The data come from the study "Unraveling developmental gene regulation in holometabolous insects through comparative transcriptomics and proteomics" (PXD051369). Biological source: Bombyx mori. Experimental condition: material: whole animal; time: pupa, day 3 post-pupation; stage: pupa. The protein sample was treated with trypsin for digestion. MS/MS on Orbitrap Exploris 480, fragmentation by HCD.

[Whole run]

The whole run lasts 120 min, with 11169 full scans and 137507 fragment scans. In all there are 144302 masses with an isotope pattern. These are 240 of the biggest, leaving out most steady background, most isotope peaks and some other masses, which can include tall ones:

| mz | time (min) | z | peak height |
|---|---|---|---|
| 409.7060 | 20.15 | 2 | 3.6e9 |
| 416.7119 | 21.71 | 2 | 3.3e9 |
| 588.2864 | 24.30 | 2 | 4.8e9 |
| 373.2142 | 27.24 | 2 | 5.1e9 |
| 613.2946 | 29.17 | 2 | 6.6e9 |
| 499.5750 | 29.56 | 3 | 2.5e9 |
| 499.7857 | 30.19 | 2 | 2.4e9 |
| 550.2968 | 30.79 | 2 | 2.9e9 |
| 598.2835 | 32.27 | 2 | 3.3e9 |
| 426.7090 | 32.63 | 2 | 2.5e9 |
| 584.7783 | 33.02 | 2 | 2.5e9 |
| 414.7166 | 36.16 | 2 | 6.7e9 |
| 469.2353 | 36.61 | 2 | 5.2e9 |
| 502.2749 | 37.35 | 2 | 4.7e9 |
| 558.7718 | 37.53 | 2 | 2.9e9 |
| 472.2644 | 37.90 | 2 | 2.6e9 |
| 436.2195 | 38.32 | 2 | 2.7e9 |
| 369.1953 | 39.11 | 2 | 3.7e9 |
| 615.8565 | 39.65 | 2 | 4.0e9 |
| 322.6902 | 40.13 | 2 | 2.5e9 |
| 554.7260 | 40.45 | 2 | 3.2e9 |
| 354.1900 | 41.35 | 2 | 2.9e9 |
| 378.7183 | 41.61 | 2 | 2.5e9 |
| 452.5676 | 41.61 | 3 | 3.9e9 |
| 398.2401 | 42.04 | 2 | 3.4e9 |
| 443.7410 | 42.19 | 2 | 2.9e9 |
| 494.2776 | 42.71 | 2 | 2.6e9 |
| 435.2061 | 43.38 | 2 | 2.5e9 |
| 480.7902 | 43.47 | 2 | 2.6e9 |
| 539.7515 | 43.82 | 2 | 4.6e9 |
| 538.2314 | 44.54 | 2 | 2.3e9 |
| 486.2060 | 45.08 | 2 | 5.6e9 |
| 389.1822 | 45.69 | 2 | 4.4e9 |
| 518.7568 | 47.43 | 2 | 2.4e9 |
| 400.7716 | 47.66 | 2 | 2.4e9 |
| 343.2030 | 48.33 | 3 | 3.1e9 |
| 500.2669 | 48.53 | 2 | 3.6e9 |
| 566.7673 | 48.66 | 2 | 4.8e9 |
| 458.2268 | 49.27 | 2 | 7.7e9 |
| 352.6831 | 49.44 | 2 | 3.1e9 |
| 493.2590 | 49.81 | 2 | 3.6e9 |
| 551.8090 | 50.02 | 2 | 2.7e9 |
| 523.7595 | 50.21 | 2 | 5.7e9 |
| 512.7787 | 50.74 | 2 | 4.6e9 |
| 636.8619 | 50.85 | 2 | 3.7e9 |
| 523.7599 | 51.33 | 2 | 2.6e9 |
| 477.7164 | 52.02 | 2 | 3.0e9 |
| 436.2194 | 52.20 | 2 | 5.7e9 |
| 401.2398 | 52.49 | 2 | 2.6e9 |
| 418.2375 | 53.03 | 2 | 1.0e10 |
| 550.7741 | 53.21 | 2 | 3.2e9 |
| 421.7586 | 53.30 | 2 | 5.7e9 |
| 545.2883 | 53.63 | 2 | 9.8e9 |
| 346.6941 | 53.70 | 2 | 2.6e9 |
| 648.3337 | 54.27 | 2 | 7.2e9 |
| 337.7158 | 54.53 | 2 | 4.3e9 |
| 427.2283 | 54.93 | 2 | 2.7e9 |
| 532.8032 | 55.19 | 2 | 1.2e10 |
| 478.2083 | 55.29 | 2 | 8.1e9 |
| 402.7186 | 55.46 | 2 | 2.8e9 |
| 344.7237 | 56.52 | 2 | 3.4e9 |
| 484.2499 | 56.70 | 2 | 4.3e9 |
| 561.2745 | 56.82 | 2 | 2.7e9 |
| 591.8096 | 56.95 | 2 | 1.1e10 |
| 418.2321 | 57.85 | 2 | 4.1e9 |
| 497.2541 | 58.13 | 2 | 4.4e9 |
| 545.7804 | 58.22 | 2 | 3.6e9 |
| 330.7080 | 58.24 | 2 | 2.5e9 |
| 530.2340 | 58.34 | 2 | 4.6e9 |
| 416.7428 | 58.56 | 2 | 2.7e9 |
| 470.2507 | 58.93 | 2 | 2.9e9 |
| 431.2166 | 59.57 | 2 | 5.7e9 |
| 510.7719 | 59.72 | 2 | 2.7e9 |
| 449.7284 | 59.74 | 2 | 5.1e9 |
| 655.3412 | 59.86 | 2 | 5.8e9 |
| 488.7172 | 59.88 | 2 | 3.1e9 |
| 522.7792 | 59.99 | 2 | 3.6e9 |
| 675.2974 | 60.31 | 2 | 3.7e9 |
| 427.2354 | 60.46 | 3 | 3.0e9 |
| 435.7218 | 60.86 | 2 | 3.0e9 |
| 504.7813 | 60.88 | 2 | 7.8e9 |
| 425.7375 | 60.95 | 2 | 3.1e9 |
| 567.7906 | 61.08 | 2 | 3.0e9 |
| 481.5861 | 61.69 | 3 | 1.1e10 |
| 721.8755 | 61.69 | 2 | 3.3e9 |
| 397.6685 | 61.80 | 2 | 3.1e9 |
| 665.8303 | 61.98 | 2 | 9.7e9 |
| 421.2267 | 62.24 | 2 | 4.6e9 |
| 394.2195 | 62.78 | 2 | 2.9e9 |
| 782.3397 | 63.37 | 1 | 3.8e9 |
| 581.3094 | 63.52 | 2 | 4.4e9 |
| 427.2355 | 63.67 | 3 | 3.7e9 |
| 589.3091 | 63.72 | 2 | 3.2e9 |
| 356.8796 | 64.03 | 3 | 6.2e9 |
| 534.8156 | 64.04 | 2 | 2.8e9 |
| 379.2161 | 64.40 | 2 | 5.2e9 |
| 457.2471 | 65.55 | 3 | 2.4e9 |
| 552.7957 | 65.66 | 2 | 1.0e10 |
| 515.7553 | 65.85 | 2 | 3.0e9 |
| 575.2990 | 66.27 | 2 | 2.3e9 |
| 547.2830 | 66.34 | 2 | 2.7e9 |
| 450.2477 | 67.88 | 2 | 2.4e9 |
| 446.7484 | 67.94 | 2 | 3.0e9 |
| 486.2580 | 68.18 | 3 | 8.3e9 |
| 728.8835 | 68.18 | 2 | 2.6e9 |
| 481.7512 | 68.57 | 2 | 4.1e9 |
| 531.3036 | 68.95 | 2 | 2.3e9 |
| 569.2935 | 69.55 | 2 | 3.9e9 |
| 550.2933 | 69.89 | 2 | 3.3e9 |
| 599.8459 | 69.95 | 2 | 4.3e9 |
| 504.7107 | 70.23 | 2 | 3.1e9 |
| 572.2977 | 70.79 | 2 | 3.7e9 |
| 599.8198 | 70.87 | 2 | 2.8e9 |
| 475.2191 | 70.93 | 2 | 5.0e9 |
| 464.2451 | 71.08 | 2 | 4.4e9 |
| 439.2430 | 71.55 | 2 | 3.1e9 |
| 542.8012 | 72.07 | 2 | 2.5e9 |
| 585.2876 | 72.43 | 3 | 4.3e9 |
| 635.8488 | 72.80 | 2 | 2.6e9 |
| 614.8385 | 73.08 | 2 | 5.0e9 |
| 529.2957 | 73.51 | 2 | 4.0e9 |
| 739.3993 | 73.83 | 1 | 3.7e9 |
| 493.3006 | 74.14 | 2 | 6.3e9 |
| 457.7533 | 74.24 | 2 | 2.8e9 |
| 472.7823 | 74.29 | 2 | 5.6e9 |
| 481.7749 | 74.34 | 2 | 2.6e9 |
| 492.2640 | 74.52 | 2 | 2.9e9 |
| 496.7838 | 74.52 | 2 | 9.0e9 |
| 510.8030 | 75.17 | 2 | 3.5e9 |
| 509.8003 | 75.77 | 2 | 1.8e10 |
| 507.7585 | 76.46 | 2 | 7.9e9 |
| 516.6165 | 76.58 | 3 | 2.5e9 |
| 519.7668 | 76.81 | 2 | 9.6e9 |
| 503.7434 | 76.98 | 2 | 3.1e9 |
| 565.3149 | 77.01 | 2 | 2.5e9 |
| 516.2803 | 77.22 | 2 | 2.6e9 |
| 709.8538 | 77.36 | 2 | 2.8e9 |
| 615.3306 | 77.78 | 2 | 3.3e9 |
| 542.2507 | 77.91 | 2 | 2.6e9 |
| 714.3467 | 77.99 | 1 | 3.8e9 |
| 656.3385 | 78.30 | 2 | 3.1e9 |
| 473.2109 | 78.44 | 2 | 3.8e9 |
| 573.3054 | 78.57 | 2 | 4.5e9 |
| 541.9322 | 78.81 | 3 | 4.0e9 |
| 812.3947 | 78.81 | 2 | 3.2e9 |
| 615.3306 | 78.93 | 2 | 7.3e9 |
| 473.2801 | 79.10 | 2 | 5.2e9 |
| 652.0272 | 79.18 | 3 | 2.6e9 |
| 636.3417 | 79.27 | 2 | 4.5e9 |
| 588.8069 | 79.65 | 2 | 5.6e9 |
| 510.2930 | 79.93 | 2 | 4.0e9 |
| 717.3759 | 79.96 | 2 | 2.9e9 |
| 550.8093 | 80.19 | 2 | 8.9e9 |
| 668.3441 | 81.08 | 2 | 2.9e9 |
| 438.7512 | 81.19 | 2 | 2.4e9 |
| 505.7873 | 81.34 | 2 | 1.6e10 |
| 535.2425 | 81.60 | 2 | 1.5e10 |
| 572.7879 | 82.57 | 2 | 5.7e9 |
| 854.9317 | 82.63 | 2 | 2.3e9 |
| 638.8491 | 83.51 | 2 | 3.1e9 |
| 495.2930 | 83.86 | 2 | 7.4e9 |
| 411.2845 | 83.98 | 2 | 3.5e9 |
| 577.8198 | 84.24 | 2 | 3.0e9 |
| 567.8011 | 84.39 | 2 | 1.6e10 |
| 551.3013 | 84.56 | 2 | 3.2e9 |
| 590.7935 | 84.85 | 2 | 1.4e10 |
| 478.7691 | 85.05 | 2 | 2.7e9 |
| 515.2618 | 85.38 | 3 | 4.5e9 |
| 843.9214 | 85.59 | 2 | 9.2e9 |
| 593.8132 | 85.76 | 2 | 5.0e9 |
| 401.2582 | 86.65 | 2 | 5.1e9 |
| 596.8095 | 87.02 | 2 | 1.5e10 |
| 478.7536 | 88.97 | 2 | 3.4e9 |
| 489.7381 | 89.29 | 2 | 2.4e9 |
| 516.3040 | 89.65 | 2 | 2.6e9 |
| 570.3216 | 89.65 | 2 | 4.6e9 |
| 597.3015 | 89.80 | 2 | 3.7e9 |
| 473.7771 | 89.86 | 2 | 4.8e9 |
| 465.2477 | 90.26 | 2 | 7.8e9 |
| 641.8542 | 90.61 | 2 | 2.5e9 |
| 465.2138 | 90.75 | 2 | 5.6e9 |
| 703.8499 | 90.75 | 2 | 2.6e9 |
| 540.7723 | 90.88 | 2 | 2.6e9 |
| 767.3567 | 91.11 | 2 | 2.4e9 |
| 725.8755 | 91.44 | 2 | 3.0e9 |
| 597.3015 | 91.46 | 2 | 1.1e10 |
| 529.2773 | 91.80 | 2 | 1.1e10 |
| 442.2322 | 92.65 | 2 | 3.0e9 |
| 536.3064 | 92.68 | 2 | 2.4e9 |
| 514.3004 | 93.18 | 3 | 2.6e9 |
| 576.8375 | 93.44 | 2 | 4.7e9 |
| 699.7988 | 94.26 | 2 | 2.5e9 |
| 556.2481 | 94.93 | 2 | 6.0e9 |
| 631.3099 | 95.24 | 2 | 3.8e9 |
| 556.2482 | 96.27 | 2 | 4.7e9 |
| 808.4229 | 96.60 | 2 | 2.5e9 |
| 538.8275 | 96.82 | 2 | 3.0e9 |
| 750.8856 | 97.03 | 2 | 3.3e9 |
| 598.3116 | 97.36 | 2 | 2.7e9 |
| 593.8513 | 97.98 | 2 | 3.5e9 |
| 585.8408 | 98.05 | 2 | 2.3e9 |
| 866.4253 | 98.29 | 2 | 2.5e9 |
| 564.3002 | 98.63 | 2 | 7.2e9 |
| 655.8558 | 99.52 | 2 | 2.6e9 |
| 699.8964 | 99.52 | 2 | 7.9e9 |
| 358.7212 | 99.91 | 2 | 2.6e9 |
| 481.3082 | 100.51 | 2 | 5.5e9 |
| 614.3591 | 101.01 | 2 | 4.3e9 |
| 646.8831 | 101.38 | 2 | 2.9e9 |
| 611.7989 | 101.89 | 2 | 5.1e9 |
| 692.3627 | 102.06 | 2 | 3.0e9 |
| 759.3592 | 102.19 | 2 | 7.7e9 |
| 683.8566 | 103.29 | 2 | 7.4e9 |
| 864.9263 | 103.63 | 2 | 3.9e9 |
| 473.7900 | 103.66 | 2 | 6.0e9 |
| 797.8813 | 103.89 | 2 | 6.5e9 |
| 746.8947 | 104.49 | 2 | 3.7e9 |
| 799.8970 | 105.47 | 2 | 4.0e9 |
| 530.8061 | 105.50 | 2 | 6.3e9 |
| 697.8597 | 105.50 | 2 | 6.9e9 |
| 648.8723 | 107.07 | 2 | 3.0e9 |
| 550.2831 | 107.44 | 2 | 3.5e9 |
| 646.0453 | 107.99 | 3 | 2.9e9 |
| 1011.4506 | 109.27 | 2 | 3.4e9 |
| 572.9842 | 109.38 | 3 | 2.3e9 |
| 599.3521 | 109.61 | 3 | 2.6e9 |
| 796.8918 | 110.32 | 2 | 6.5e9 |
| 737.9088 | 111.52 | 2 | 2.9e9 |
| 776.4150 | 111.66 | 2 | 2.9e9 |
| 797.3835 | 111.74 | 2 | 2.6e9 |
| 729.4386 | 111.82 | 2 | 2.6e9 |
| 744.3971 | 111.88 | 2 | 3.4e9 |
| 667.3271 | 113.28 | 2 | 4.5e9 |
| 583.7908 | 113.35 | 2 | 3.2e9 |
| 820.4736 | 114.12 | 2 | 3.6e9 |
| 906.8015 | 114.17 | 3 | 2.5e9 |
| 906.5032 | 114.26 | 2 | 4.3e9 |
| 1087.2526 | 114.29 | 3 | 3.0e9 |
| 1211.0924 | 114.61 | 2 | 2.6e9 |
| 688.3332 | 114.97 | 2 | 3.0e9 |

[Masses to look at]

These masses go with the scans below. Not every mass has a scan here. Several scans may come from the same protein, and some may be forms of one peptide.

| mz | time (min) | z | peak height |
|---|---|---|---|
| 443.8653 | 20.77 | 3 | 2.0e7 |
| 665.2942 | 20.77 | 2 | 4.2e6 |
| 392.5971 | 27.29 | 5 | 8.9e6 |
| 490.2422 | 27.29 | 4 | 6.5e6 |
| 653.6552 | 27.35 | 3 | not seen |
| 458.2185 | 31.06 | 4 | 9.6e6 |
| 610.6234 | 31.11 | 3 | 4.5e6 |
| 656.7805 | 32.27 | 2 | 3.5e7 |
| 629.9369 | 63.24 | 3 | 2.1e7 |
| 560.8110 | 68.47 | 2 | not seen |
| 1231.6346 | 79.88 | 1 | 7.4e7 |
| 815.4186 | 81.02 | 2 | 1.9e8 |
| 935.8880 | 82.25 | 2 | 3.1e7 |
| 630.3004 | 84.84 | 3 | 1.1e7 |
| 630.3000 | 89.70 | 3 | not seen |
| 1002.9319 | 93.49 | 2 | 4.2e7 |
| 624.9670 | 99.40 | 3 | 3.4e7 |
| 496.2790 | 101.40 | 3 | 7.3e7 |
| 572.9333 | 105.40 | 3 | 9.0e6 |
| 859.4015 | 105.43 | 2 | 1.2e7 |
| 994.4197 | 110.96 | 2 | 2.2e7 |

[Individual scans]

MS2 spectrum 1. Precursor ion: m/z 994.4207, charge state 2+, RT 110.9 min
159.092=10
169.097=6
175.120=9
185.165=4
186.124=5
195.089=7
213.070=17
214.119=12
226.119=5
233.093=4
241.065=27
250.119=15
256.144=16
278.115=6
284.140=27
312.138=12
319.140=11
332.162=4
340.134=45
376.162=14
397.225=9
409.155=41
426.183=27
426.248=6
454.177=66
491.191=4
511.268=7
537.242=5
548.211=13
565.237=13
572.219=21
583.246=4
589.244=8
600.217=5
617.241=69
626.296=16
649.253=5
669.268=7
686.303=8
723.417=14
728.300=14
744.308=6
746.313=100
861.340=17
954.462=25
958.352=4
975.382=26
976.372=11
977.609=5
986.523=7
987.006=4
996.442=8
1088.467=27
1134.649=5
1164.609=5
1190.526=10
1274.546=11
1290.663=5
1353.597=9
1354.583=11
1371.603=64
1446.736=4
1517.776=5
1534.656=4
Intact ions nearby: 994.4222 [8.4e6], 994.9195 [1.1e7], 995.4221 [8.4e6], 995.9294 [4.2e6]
Sequences that fit:
1. C[Pyro-carbamidomethyl]PVNYPWLNDPTGDGHY (0.75)
2. something else (0.25)
Ion assignments:
746.313	y7
617.241	b5
454.177	b4
1371.603	y12
340.134	b3
426.183	a4
241.065	b2
1088.467	y10
284.140	internal PW
975.382	y9
861.340	y8
213.070	a2
256.144	internal PW-CO
626.296	internal PWLND
250.119	internal NY-CO
376.162	y3
728.300	y7-H2O
548.211	y5
565.237	internal PTGDGH
312.138	a3
214.119	internal VN
1354.583	y12-NH3
319.140	y2
1274.546	y11
159.092	Imm-W
1353.597	y12-H2O
397.225	internal PWL
686.303	y12++
589.244	a5
511.268	internal PWLN
195.089	internal GH
278.115	internal NY
649.253	y6
600.217	b5-NH3
186.124	internal VN-CO
958.352	y9-NH3
491.191	y4
1534.656	y13

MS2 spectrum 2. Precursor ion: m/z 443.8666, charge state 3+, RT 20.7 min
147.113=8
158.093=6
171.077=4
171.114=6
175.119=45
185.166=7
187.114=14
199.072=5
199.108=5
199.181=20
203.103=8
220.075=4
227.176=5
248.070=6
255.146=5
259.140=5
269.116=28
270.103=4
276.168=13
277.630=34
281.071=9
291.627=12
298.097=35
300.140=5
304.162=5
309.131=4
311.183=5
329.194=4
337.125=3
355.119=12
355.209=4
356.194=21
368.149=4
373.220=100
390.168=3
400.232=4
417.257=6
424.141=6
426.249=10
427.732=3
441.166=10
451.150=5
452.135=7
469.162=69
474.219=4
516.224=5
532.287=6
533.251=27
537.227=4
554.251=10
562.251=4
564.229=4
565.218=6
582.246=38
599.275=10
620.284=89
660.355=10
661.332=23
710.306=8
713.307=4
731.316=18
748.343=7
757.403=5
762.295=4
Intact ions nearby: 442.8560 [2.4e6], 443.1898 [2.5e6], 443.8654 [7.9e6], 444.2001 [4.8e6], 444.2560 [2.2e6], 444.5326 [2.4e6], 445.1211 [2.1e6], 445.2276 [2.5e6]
Sequences that fit:
1. C[Carbamidomethyl]HGNLQSC[Carbamidomethyl]PTR (0.99)
Ion assignments:
373.220	y3
620.284	y5
469.162	b4
175.119	y1
582.246	b5
298.097	b2
533.251	y4
356.194	y3-NH3
731.316	y6-NH3
187.114	y3++
276.168	y2
291.627	b5++
355.119	b3
441.166	a4
554.251	a5
710.306	b6
452.135	b4-NH3
748.343	y6
565.218	b5-NH3
248.070	internal SC[Carbamidomethyl]
158.093	y1-NH3
171.114	internal PT-CO
259.140	y2-NH3
451.150	b4-H2O
199.108	internal PT
516.224	y4-NH3
309.131	internal HGN
355.209	y3-H2O
270.103	a2
220.075	internal SC[Carbamidomethyl]-CO
390.168	b7-H2O++

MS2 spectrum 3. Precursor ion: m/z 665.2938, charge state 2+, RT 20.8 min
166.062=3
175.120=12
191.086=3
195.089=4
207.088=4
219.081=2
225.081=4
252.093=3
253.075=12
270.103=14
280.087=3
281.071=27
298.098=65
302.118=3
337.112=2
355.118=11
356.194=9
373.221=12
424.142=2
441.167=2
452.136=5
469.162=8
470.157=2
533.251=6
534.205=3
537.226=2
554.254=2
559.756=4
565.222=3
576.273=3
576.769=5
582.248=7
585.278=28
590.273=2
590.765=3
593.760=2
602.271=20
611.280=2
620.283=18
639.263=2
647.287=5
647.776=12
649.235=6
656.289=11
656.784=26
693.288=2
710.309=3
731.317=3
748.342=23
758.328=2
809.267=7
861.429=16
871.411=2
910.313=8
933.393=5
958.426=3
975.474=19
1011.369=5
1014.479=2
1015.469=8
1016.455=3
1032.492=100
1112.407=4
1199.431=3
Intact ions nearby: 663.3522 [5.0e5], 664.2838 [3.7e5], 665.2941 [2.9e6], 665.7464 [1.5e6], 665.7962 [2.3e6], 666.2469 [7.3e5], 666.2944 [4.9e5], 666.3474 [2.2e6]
Same neutral mass as scan 2, at another charge and at about the same time. Shared peaks include that scan's b4, b5, b6, y1, y3, y4, y5 and y6.
Sequences that fit:
1. C[Carbamidomethyl]HGNLQSC[Carbamidomethyl]PTR (0.99)
Ion assignments:
1032.492	y9
298.098	b2
585.278	y10++
656.784	precursor-NH3++
748.342	y6
602.271	y5-H2O
975.474	y8
620.283	y5
861.429	y7
270.103	a2
373.221	y3
175.120	y1
355.118	b3
656.289	precursor-H2O++
356.194	y3-NH3
469.162	b4
1015.469	y9-NH3
582.248	b5
533.251	y4
576.769	y10-NH3++
452.136	b4-NH3
195.089	internal HG
731.317	y6-NH3
710.309	b6
565.222	b5-NH3
280.087	b2-H2O
576.273	y10-H2O++
1014.479	y9-H2O
554.254	a5
693.288	b6-NH3
441.167	a4
337.112	b3-H2O

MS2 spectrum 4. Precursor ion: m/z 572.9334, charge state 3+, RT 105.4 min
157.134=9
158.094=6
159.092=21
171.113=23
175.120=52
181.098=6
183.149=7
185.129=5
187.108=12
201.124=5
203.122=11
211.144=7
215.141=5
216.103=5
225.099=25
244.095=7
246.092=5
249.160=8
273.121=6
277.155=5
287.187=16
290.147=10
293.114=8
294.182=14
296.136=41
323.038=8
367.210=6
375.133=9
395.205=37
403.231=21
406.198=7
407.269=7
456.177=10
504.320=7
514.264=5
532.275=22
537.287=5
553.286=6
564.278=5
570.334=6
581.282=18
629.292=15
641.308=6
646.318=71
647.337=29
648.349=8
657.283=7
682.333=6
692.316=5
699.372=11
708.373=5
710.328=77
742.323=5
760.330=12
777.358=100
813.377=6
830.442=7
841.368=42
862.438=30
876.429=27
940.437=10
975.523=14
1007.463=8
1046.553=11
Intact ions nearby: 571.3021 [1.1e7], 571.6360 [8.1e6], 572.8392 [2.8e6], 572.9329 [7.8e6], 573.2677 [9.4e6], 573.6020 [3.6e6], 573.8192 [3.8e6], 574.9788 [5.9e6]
Sequences that fit:
1. SHAVWEMVMNELDR (0.99)
Ion assignments:
777.358	y6
710.328	b6
646.318	y5
175.120	y1
841.368	b7
296.136	b3
395.205	b4
876.429	y7
225.099	b2
171.113	internal AV
532.275	y4
159.092	Imm-W
403.231	y3
581.282	b5
629.292	y5-NH3
760.330	y6-NH3
290.147	y2
940.437	b8
375.133	internal MNE
1007.463	y8
244.095	internal NE
682.333	a6
367.210	a4
813.377	a7
273.121	y2-NH3
553.286	a5
158.094	y1-NH3
246.092	internal MN
514.264	y4-H2O
692.316	b6-H2O

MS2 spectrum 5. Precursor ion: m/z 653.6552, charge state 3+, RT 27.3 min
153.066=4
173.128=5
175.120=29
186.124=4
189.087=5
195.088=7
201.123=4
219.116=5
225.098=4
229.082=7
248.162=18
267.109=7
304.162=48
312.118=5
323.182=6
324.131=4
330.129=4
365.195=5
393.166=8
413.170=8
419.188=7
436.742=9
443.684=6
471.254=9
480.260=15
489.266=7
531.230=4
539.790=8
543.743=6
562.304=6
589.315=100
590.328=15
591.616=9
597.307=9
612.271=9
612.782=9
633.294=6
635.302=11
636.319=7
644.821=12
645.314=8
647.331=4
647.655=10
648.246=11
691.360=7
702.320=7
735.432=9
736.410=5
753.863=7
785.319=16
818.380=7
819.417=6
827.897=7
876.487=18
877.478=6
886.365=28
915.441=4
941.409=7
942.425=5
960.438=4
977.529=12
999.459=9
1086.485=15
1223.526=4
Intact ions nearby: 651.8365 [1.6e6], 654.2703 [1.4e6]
Sequences that fit:
1. KGHEIAVHSITHNDDER isolated at M+1 (0.99)
Ion assignments:
304.162	y2
175.120	y1
886.365	y7
785.319	y6
480.260	b9++
1086.485	y9
648.246	y5
647.655	precursor-NH3+++
436.742	b8++
612.271	y10++
591.616	y15+++
999.459	y8
471.254	b9-H2O++
393.166	y6++
195.088	internal GH
419.188	y3
753.863	y13++
267.109	internal HE
827.897	b15++
818.380	y14++
443.684	y7++
543.743	y9++
323.182	b3
173.128	internal SI-CO
647.331	b12-NH3++
324.131	internal GHE
186.124	b2
201.123	internal SI
915.441	y16++
1223.526	y10
225.098	internal HS

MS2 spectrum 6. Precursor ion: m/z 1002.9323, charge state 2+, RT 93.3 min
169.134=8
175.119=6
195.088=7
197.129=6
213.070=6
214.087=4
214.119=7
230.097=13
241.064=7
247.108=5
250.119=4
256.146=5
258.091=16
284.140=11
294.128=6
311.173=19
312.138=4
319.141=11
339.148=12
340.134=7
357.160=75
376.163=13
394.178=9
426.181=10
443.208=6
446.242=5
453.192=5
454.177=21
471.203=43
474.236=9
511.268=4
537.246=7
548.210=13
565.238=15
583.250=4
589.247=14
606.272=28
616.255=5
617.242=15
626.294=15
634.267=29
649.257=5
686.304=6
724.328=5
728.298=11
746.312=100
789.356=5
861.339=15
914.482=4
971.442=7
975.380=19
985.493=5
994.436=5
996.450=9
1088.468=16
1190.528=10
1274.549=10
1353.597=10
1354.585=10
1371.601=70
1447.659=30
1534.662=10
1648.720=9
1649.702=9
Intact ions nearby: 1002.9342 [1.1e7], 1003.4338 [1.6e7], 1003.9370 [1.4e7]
Sequences that fit:
1. C[Carbamidomethyl]PVNYPWLNDPTGDGHY (0.99)
Ion assignments:
746.312	y7
357.160	b3
1371.601	y12
471.203	b4
634.267	b5
606.272	a5
454.177	b4-NH3
975.380	y9
311.173	internal PVN
258.091	b2
1088.468	y10
617.242	b5-NH3
565.238	internal PTGDGH
626.294	internal PWLND
861.339	y8
230.097	a2
548.210	y5
376.163	y3
339.148	b3-H2O
319.141	y2
728.298	y7-H2O
284.140	internal PW
1534.662	y13
1354.585	y12-NH3
1353.597	y12-H2O
1274.549	y11
1648.720	y14
474.236	internal PVNY
169.134	internal PV-CO
195.088	internal GH
214.119	internal VN
443.208	a4
686.304	y12++
197.129	internal PV
256.146	internal PW-CO
453.192	b4-H2O
616.255	b5-H2O
649.257	y6
511.268	internal PWLN

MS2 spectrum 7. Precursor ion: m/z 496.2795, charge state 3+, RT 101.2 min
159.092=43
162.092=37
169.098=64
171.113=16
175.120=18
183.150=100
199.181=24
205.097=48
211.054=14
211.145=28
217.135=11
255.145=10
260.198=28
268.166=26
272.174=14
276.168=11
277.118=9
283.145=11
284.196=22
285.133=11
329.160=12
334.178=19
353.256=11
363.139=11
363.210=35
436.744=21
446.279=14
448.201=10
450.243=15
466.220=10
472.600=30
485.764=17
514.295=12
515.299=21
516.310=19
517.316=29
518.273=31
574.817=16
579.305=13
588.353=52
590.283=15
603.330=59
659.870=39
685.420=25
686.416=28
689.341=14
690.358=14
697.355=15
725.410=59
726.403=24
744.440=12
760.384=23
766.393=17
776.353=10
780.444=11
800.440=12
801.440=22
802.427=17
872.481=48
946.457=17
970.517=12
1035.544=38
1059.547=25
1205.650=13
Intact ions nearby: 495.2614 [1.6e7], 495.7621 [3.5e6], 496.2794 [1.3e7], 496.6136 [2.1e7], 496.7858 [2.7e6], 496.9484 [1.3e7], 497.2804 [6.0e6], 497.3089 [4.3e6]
Sequences that fit:
1. APLGLYFHAAWLK (0.99)
Ion assignments:
183.150	internal PL-CO
169.098	b2
603.330	y10++
725.410	y6
588.353	y5
872.481	y7
159.092	Imm-W
659.870	y11++
1035.544	y8
363.210	y6++
518.273	y8++
472.600	y12+++
517.316	y4
260.198	y2
211.145	internal PL
268.166	internal PLG
284.196	internal LGL
436.744	y7++
334.178	internal GLY
485.764	b9++
171.113	internal LG
574.817	y9++
450.243	b8++
446.279	y3
1205.650	y10
970.517	b9
329.160	internal AAW
285.133	internal FH
466.220	internal HAAW
448.201	internal YFH

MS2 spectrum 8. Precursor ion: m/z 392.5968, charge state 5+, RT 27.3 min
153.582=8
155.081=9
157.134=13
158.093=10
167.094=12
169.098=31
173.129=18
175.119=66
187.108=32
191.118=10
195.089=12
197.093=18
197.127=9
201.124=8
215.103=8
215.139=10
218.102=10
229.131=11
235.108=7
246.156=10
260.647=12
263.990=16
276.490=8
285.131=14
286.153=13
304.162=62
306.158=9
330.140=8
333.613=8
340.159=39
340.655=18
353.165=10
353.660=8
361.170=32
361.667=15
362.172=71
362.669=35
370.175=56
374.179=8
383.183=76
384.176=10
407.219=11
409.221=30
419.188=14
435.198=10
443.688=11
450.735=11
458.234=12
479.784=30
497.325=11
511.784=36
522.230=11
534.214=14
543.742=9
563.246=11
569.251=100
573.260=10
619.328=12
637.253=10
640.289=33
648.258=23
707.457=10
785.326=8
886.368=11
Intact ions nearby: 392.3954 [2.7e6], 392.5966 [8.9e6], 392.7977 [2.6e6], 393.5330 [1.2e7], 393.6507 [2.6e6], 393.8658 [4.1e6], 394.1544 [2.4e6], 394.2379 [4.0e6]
Sequences that fit:
1. KGHEIAVHSITHNDDER isolated at M+1 (0.99)
Ion assignments:
175.119	y1
304.162	y2
169.098	b2-NH3
648.258	y5
419.188	y3
534.214	y4
286.153	y2-H2O
619.328	b6-NH3
886.368	y7
443.688	y7++
158.093	y1-NH3
435.198	b4-NH3
218.102	b4-NH3++
306.158	b3-NH3
543.742	y9++
153.582	b3-NH3++
785.326	y6

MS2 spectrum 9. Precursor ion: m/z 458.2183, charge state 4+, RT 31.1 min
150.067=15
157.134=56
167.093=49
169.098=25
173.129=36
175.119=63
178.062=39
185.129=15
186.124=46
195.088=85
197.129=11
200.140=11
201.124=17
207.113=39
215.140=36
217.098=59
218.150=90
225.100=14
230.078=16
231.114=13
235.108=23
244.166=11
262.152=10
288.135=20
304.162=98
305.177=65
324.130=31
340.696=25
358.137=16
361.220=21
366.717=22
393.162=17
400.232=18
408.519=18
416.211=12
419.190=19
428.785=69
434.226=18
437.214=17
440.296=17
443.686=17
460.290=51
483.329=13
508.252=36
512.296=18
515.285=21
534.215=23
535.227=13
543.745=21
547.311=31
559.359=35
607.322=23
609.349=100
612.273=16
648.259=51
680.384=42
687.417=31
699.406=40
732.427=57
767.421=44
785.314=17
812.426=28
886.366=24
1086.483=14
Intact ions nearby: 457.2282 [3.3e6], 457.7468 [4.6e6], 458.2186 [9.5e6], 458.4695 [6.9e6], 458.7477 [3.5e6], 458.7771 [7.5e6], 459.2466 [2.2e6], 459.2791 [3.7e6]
Sequences that fit:
1. GHEIAVHSITHNDDER (0.99)
Ion assignments:
304.162	y2
195.088	b2
175.119	y1
648.259	y5
167.093	a2
508.252	b5
324.130	b3
886.366	y7
607.322	b6
534.215	y4
543.745	y9++
419.190	y3
408.519	y10+++
785.314	y6
393.162	y6++
443.686	y7++
437.214	b4
612.273	y10++
1086.483	y9
535.227	y9-NH3++
416.211	b8++
Further peaks fit a co-eluting peptide: NDQVVVSR (2+, m/z 458.75): b2 230.078, y2 262.152, b3 358.137, y3 361.220, y4 460.290, y5 559.359, y6 687.417

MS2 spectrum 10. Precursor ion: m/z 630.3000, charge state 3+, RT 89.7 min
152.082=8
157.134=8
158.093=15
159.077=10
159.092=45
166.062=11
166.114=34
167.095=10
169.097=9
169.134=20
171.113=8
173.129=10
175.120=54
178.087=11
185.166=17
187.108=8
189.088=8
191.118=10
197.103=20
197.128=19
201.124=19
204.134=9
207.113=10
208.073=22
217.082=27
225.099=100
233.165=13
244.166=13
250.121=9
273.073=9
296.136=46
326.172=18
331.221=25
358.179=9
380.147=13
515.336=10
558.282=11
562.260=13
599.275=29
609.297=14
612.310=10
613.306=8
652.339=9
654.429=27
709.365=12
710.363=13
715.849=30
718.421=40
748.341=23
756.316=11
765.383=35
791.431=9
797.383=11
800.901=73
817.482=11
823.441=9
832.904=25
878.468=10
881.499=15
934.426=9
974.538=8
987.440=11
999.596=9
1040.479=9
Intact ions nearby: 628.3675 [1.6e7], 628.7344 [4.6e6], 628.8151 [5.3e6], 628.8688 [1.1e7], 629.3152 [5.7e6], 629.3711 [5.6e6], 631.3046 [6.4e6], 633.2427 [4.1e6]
Sequences that fit:
1. SHAVWEM[Oxidation]VMNELDRR (0.50)
2. SHAVWEMVM[Oxidation]NELDRR (0.40)
Ion assignments, taking the likeliest candidate:
225.099	b2
800.901	y13-CH4SO++
175.120	y1
296.136	b3
159.092	Imm-W
765.383	y12-CH4SO++
166.114	y2++
331.221	y2
832.904	y13++
197.103	a2
158.093	y1-NH3
797.383	y12++

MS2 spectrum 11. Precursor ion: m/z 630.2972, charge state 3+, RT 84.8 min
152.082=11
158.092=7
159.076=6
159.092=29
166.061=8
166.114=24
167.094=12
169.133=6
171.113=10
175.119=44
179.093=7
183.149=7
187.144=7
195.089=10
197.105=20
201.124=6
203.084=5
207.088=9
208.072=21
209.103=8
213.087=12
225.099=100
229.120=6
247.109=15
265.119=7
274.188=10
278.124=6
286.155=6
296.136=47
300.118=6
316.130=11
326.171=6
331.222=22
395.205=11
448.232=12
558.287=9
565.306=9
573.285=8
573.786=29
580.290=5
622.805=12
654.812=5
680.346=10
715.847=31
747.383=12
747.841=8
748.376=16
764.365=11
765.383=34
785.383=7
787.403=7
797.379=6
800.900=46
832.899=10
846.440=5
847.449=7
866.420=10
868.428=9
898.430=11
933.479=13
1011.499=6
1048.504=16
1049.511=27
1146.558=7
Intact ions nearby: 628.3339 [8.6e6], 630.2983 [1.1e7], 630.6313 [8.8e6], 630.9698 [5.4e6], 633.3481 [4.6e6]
Against scan 4, the neutral mass is about 172.09 Da heavier. The peaks in common include scan 4's b2, b3, b4 and y1.
Sequences that fit:
1. SHAVWEM[Oxidation]VMNELDRR (0.55)
2. SHAVWEMVM[Oxidation]NELDRR (0.35)
Ion assignments, taking the likeliest candidate:
225.099	b2
296.136	b3
800.900	y13-CH4SO++
175.119	y1
765.383	y12-CH4SO++
715.847	y11-CH4SO++
159.092	Imm-W
166.114	y2++
331.222	y2
197.105	a2
622.805	y10-CH4SO++
395.205	b4
832.899	y13++
207.088	b2-H2O
747.841	y11++
158.092	y1-NH3
797.379	y12++
278.124	b3-H2O
654.812	y10++

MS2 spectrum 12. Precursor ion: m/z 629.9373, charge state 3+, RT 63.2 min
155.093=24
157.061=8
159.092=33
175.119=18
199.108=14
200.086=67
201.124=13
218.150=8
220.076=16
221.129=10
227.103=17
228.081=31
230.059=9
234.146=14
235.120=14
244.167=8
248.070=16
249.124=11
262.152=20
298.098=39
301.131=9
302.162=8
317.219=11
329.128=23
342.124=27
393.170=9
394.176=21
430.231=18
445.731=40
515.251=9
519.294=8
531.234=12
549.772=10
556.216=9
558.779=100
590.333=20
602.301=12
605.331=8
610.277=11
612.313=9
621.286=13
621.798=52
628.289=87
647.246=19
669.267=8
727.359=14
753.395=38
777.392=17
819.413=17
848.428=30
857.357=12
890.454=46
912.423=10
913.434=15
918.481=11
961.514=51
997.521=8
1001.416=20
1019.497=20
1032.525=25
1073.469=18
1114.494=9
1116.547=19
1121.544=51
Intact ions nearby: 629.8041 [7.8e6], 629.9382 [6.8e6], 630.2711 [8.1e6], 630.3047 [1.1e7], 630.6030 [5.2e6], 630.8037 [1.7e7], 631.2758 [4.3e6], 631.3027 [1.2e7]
Sequences that fit:
1. C[Carbamidomethyl]SVEGNPAC[Carbamidomethyl]WVPHSC[Carbamidomethyl]K (0.98)
Ion assignments:
628.289	y5
159.092	Imm-W
329.128	b3-H2O
394.176	y3
647.246	b6
1073.469	y8
248.070	b2
220.076	a2
913.434	y7
727.359	y6
621.286	y10++
531.234	y4
610.277	y5-H2O
230.059	b2-H2O

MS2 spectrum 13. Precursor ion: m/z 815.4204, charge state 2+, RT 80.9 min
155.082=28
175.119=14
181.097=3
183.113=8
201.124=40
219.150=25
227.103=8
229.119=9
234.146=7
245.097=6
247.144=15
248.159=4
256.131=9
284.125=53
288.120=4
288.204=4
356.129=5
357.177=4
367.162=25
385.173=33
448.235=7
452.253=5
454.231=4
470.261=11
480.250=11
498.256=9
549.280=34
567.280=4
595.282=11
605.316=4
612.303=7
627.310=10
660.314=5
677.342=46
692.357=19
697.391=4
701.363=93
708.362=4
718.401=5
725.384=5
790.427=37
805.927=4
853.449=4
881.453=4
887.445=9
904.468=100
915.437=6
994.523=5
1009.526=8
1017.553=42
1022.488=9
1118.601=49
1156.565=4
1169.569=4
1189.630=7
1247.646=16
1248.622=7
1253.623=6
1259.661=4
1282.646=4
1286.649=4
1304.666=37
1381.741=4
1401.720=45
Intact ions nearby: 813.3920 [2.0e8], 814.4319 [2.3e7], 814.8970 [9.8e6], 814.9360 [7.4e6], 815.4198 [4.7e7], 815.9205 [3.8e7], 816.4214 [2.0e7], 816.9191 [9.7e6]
Sequences that fit:
1. EVPGETINLQTC[Carbamidomethyl]LR (0.99)
Ion assignments:
904.468	y7
701.363	y12++
284.125	internal PGE
1118.601	y9
677.342	y5
1401.720	y12
1017.553	y8
201.124	a2
790.427	y6
1304.666	y11
549.280	y4
385.173	internal PGET
155.082	internal PG
692.357	y12-H2O++
1247.646	y10
175.119	y1
498.256	internal PGETI
887.445	y7-NH3
229.119	b2
448.235	y3
612.303	internal PGETIN
660.314	y5-NH3
288.120	internal GET
288.204	y2
708.362	b7-H2O
1286.649	y11-H2O
Further peaks fit a co-eluting peptide: FVEPM[Oxidation]YQIEEISK (2+, m/z 814.90): y2 234.146, b2 247.144, y5 605.316, y6 718.401, y8 1009.526, y9 1156.565

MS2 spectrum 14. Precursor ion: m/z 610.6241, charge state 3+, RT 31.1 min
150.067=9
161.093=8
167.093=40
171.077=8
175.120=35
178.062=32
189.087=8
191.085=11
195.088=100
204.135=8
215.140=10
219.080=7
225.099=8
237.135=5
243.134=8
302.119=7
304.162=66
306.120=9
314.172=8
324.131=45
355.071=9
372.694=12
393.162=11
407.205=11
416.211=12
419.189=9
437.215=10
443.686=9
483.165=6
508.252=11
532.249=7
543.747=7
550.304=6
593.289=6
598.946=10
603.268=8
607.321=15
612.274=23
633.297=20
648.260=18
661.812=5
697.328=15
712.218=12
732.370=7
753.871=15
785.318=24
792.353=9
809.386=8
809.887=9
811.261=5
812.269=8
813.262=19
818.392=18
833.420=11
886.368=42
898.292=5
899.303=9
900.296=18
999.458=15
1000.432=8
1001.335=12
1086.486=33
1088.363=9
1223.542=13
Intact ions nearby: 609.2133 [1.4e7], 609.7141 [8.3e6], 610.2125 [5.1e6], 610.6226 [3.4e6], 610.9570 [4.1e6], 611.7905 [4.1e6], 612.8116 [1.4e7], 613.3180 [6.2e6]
The same neutral mass as scan 9, at another charge and at about the same time. Shared peaks include scan 9's y5, y6, y6++, y7, y7++, y9, y9++ and y10++.
Sequences that fit:
1. GHEIAVHSITHNDDER (0.99)
Ion assignments:
195.088	b2
304.162	y2
324.131	b3
886.368	y7
167.093	a2
175.120	y1
1086.486	y9
785.318	y6
612.274	y10++
648.260	y5
818.392	y14++
697.328	y12++
607.321	b6
753.871	y13++
999.458	y8
1223.542	y10
372.694	b7++
416.211	b8++
407.205	b8-H2O++
508.252	b5
393.162	y6++
215.140	internal IT
437.215	b4
419.189	y3
809.887	y14-H2O++ 13C
306.120	b3-H2O
443.686	y7++
243.134	internal EI
603.268	y10-H2O++
809.386	y14-H2O++
314.172	internal EIA
225.099	internal HS
543.747	y9++
661.812	y11++
237.135	internal VH

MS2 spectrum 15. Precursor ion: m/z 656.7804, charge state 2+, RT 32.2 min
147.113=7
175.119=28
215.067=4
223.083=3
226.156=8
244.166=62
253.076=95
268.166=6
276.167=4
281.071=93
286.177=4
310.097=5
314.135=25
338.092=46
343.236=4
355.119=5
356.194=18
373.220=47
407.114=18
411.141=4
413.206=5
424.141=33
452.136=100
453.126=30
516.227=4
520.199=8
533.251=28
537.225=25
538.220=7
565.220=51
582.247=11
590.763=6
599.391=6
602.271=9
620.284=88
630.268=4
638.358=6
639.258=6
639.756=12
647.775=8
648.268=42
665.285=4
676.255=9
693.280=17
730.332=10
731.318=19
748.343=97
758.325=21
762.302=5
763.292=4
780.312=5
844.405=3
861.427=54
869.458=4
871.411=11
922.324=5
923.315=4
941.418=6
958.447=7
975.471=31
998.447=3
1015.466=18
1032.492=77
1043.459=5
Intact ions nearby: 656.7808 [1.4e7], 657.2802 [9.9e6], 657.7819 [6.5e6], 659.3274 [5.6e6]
Against scan 3, the neutral mass is about 17.03 Da lighter. Recurring here: that scan's y1, y3, y4, y5, y6, y7, y8 and y9. Shifted by that mass: that scan's b2 to 281.071, b3 to 338.092, b4 to 452.136, b5 to 565.220, b6 to 693.280.
Sequences that fit:
1. C[Pyro-carbamidomethyl]HGNLQSC[Carbamidomethyl]PTR (0.75)
2. something else (0.25)
Ion assignments:
452.136	b4
748.343	y6
253.076	a2
281.071	b2
620.284	y5
1032.492	y9
861.427	y7
565.220	b5
373.220	y3
338.092	b3
648.268	precursor-NH3++
424.141	a4
975.471	y8
175.119	y1
533.251	y4
537.225	a5
731.318	y6-NH3
356.194	y3-NH3
1015.466	y9-NH3
693.280	b6
730.332	y6-H2O
676.255	b6-NH3
602.271	y5-H2O
647.775	precursor-H2O++
958.447	y8-NH3
310.097	a3
780.312	b7
762.302	b7-H2O
922.324	b8-H2O
665.285	a6
923.315	b8-NH3
516.227	y4-NH3
276.167	y2
763.292	b7-NH3
844.405	y7-NH3

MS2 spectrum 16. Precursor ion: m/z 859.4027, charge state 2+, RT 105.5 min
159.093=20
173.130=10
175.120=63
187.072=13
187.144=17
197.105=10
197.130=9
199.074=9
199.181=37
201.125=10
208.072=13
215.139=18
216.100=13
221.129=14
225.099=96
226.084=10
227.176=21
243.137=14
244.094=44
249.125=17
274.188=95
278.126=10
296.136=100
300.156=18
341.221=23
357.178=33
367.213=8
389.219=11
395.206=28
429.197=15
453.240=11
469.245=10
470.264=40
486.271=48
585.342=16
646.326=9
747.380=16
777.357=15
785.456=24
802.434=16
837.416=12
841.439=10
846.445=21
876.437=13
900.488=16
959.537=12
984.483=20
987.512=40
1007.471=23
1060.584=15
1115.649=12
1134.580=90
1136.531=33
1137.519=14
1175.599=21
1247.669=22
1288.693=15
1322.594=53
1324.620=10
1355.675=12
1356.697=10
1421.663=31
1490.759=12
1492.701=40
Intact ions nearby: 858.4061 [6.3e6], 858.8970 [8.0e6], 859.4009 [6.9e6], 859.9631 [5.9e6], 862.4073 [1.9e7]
Sequences that fit:
1. SHAVWEMVMNELDR isolated at M+1 (0.99)
Ion assignments:
296.136	b3
225.099	b2
175.120	y1
1322.594	y10
1492.701	y12
357.178	internal NEL
1421.663	y11
395.206	b4
1007.471	y8
159.093	Imm-W
777.357	y6
876.437	y7
278.126	b3-H2O
197.105	a2
646.326	y5
367.213	a4

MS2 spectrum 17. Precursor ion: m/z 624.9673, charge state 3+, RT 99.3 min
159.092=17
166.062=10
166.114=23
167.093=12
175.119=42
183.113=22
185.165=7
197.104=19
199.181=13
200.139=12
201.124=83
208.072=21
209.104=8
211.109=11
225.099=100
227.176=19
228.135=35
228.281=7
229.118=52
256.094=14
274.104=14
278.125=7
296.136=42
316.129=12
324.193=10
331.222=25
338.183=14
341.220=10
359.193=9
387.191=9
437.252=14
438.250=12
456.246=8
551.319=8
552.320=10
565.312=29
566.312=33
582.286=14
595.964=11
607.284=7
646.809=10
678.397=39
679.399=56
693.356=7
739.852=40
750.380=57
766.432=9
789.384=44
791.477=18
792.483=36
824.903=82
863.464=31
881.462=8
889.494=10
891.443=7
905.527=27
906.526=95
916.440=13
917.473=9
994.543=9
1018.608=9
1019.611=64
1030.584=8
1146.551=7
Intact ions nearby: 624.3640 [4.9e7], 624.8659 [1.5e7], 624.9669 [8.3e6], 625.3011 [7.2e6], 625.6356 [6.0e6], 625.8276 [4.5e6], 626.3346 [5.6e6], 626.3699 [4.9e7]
Relative to scan 4, the neutral mass is about 156.10 Da heavier. Shared peaks include scan 4's b2, b3 and y1.
Sequences that fit:
1. SHAVWEMVMNELDRR (0.99)
Ion assignments:
225.099	b2
824.903	y13++
789.384	y12++
296.136	b3
175.119	y1
739.852	y11++
331.222	y2
166.114	y2++
197.104	a2
159.092	Imm-W
582.286	y9++
916.440	y7-NH3
646.809	y10++
1146.551	y9-NH3
278.125	b3-H2O
Further peaks fit a co-eluting peptide: EVINLLQVYR (2+, m/z 623.86): b2 229.118, y2 338.183, y3 437.252, b4 456.246, y4 565.312, y5 678.397, y6 791.477, y7 905.527, y8 1018.608

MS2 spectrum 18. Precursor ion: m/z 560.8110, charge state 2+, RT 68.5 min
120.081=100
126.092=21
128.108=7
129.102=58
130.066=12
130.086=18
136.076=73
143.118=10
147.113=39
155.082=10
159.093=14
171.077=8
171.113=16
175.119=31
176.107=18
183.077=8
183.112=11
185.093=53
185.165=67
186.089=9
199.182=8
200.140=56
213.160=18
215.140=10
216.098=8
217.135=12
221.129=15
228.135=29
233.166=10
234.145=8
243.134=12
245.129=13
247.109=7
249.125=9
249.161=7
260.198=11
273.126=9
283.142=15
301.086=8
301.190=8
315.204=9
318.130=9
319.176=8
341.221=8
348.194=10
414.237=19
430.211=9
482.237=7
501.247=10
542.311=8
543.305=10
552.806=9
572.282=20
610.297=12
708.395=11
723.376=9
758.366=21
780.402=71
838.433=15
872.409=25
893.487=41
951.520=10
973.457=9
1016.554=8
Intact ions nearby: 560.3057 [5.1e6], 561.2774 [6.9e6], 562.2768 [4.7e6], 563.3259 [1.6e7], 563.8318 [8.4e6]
Sequences that fit:
1. NLIGIQYGSR (0.99)
Ion assignments:
136.076	Imm-Y
780.402	y7
200.140	a2
893.487	y8
175.119	y1
228.135	b2
610.297	y5
723.376	y6
341.221	b3
319.176	y3
482.237	y4

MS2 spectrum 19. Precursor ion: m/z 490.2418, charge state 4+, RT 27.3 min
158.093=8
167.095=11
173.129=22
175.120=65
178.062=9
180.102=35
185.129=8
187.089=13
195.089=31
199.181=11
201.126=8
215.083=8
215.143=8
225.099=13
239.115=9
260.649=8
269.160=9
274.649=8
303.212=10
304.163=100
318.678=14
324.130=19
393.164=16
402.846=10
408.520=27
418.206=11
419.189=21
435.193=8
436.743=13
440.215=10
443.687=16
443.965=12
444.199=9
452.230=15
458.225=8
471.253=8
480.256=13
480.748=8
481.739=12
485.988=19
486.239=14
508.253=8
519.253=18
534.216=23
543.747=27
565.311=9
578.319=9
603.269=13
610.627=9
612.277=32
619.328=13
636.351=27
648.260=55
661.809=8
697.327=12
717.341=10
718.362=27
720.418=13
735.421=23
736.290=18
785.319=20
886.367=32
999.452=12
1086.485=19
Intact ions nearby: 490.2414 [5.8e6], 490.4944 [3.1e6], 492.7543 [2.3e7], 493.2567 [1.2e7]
Relative to scan 14, this peptide measures about 128.09 Da heavier. The peaks in common include scan 14's y7, y7++, y8, y9, y9++, y10++, y11++ and y12++. Moved by the same mass, divided by the ion's charge: that scan's b3 to 452.230 (b4 here), b4 to 565.311 (b5 here), b5 to 636.351 (b6 here), b6 to 735.421 (b7 here), b7++ to 436.743 (b8++ here).
Sequences that fit:
1. KGHEIAVHSITHNDDER (0.99)
Ion assignments:
304.163	y2
175.120	y1
648.260	y5
886.367	y7
612.277	y10++
195.089	internal GH
636.351	b6
408.520	y10+++
543.747	y9++
534.216	y4
735.421	b7
173.129	internal SI-CO
419.189	y3
785.319	y6
1086.485	y9
485.988	precursor-NH3++++
324.130	internal GHE
443.687	y7++
393.164	y6++
452.230	b4
486.239	precursor-NH3++++ 13C
318.678	b6++
225.099	internal HS
436.743	b8++
619.328	b6-NH3
603.269	y10-H2O++
480.256	b9++
999.452	y8
697.327	y12++
443.965	y15++++
610.627	y16+++
239.115	internal TH
578.319	b11-H2O++
565.311	b5
185.129	internal IA
661.809	y11++
471.253	b9-H2O++
201.126	internal SI
274.649	b5-NH3++
158.093	y1-NH3

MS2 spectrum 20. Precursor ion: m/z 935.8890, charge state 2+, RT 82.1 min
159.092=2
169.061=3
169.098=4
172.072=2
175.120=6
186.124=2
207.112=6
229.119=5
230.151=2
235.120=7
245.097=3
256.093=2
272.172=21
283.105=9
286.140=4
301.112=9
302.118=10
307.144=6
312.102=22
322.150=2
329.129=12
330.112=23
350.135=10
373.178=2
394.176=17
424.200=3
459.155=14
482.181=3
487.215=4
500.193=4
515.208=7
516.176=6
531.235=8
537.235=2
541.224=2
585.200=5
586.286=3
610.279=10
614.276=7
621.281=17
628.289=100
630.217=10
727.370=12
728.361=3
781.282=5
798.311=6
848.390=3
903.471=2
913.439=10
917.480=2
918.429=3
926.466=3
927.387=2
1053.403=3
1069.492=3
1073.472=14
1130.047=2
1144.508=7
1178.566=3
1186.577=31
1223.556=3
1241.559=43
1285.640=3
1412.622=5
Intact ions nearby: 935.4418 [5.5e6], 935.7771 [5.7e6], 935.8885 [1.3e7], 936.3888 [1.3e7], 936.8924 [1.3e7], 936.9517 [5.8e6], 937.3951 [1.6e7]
Against scan 12, the neutral mass is about 17.03 Da lighter. The peaks in common include that scan's y3, y4, y5, y7, y8 and y10++. Moved by the same mass: scan 12's b6 to 630.217.
Sequences that fit:
1. C[Pyro-carbamidomethyl]SVEGNPAC[Carbamidomethyl]WVPHSC[Carbamidomethyl]K (0.70)
2. something else (0.30)
Ion assignments:
628.289	y5
1241.559	y10
330.112	b3
312.102	b3-H2O
394.176	y3
621.281	y10++
459.155	b4
1073.472	y8
329.129	internal PAC[Carbamidomethyl]
630.217	b6
913.439	y7
302.118	a3
610.279	y5-H2O
531.235	y4
235.120	internal PH
1144.508	y9
515.208	internal PAC[Carbamidomethyl]W
614.276	internal PAC[Carbamidomethyl]WV
798.311	b8
307.144	y2
516.176	b5
229.119	internal VE
1412.622	y12
781.282	b8-NH3
169.098	internal PA
286.140	internal VEG
1223.556	y10-H2O
482.181	internal PHSC[Carbamidomethyl]
537.235	y8++
159.092	Imm-W
322.150	internal PHS
172.072	internal GN

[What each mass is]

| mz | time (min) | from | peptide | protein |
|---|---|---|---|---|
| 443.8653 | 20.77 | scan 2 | C[Carbamidomethyl]HGNLQSC[Carbamidomethyl]PTR | CDA1 |
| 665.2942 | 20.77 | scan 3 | C[Carbamidomethyl]HGNLQSC[Carbamidomethyl]PTR | CDA1 |
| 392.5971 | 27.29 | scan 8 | KGHEIAVHSITHNDDER isolated at M+1 | CDA1 |
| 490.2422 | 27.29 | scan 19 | KGHEIAVHSITHNDDER | CDA1 |
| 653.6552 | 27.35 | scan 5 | KGHEIAVHSITHNDDER isolated at M+1 | CDA1 |
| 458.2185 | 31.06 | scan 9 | GHEIAVHSITHNDDER | CDA1 |
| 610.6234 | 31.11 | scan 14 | GHEIAVHSITHNDDER | CDA1 |
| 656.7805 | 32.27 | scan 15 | C[Pyro-carbamidomethyl]HGNLQSC[Carbamidomethyl]PTR (uncertain) | CDA1, if the peptide is right |
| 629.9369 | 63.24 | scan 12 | C[Carbamidomethyl]SVEGNPAC[Carbamidomethyl]WVPHSC[Carbamidomethyl]K | CDA1 |
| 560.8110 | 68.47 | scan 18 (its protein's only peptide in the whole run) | NLIGIQYGSR | tRNA (adenine(58)-N(1))-methyltransferase catalytic subunit TRMT61A (A0A8R2AKQ5) (rests on one peptide) |
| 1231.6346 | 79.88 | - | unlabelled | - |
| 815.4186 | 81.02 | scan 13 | EVPGETINLQTC[Carbamidomethyl]LR | CDA1 |
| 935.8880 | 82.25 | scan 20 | C[Pyro-carbamidomethyl]SVEGNPAC[Carbamidomethyl]WVPHSC[Carbamidomethyl]K (uncertain) | CDA1, if the peptide is right |
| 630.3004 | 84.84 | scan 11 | SHAVWEM[Oxidation]VMNELDRR (site uncertain) | CDA1 |
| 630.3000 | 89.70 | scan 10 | SHAVWEM[Oxidation]VMNELDRR (site uncertain) | CDA1 |
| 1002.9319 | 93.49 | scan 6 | C[Carbamidomethyl]PVNYPWLNDPTGDGHY | CDA1 |
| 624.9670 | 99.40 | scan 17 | SHAVWEMVMNELDRR | CDA1 |
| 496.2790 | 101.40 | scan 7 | APLGLYFHAAWLK | CDA1 |
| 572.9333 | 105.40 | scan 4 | SHAVWEMVMNELDR | CDA1 |
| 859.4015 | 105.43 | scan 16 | SHAVWEMVMNELDR isolated at M+1 | CDA1 |
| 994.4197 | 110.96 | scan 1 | C[Pyro-carbamidomethyl]PVNYPWLNDPTGDGHY (uncertain) | CDA1, if the peptide is right |

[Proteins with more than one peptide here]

- Scans 2, 3, 4, 5, 6, 7, 8, 9, 10, 11, 12, 13, 14, 16, 17 and 19: 9 peptides of Chitin deacetylase 1 (CDA1, H9J9M0). These scans cover residues 254-270, 354-379, 423-435, 489-504 and 509-539 of its 539 residues. Scans 1, 15 and 20 may belong here too.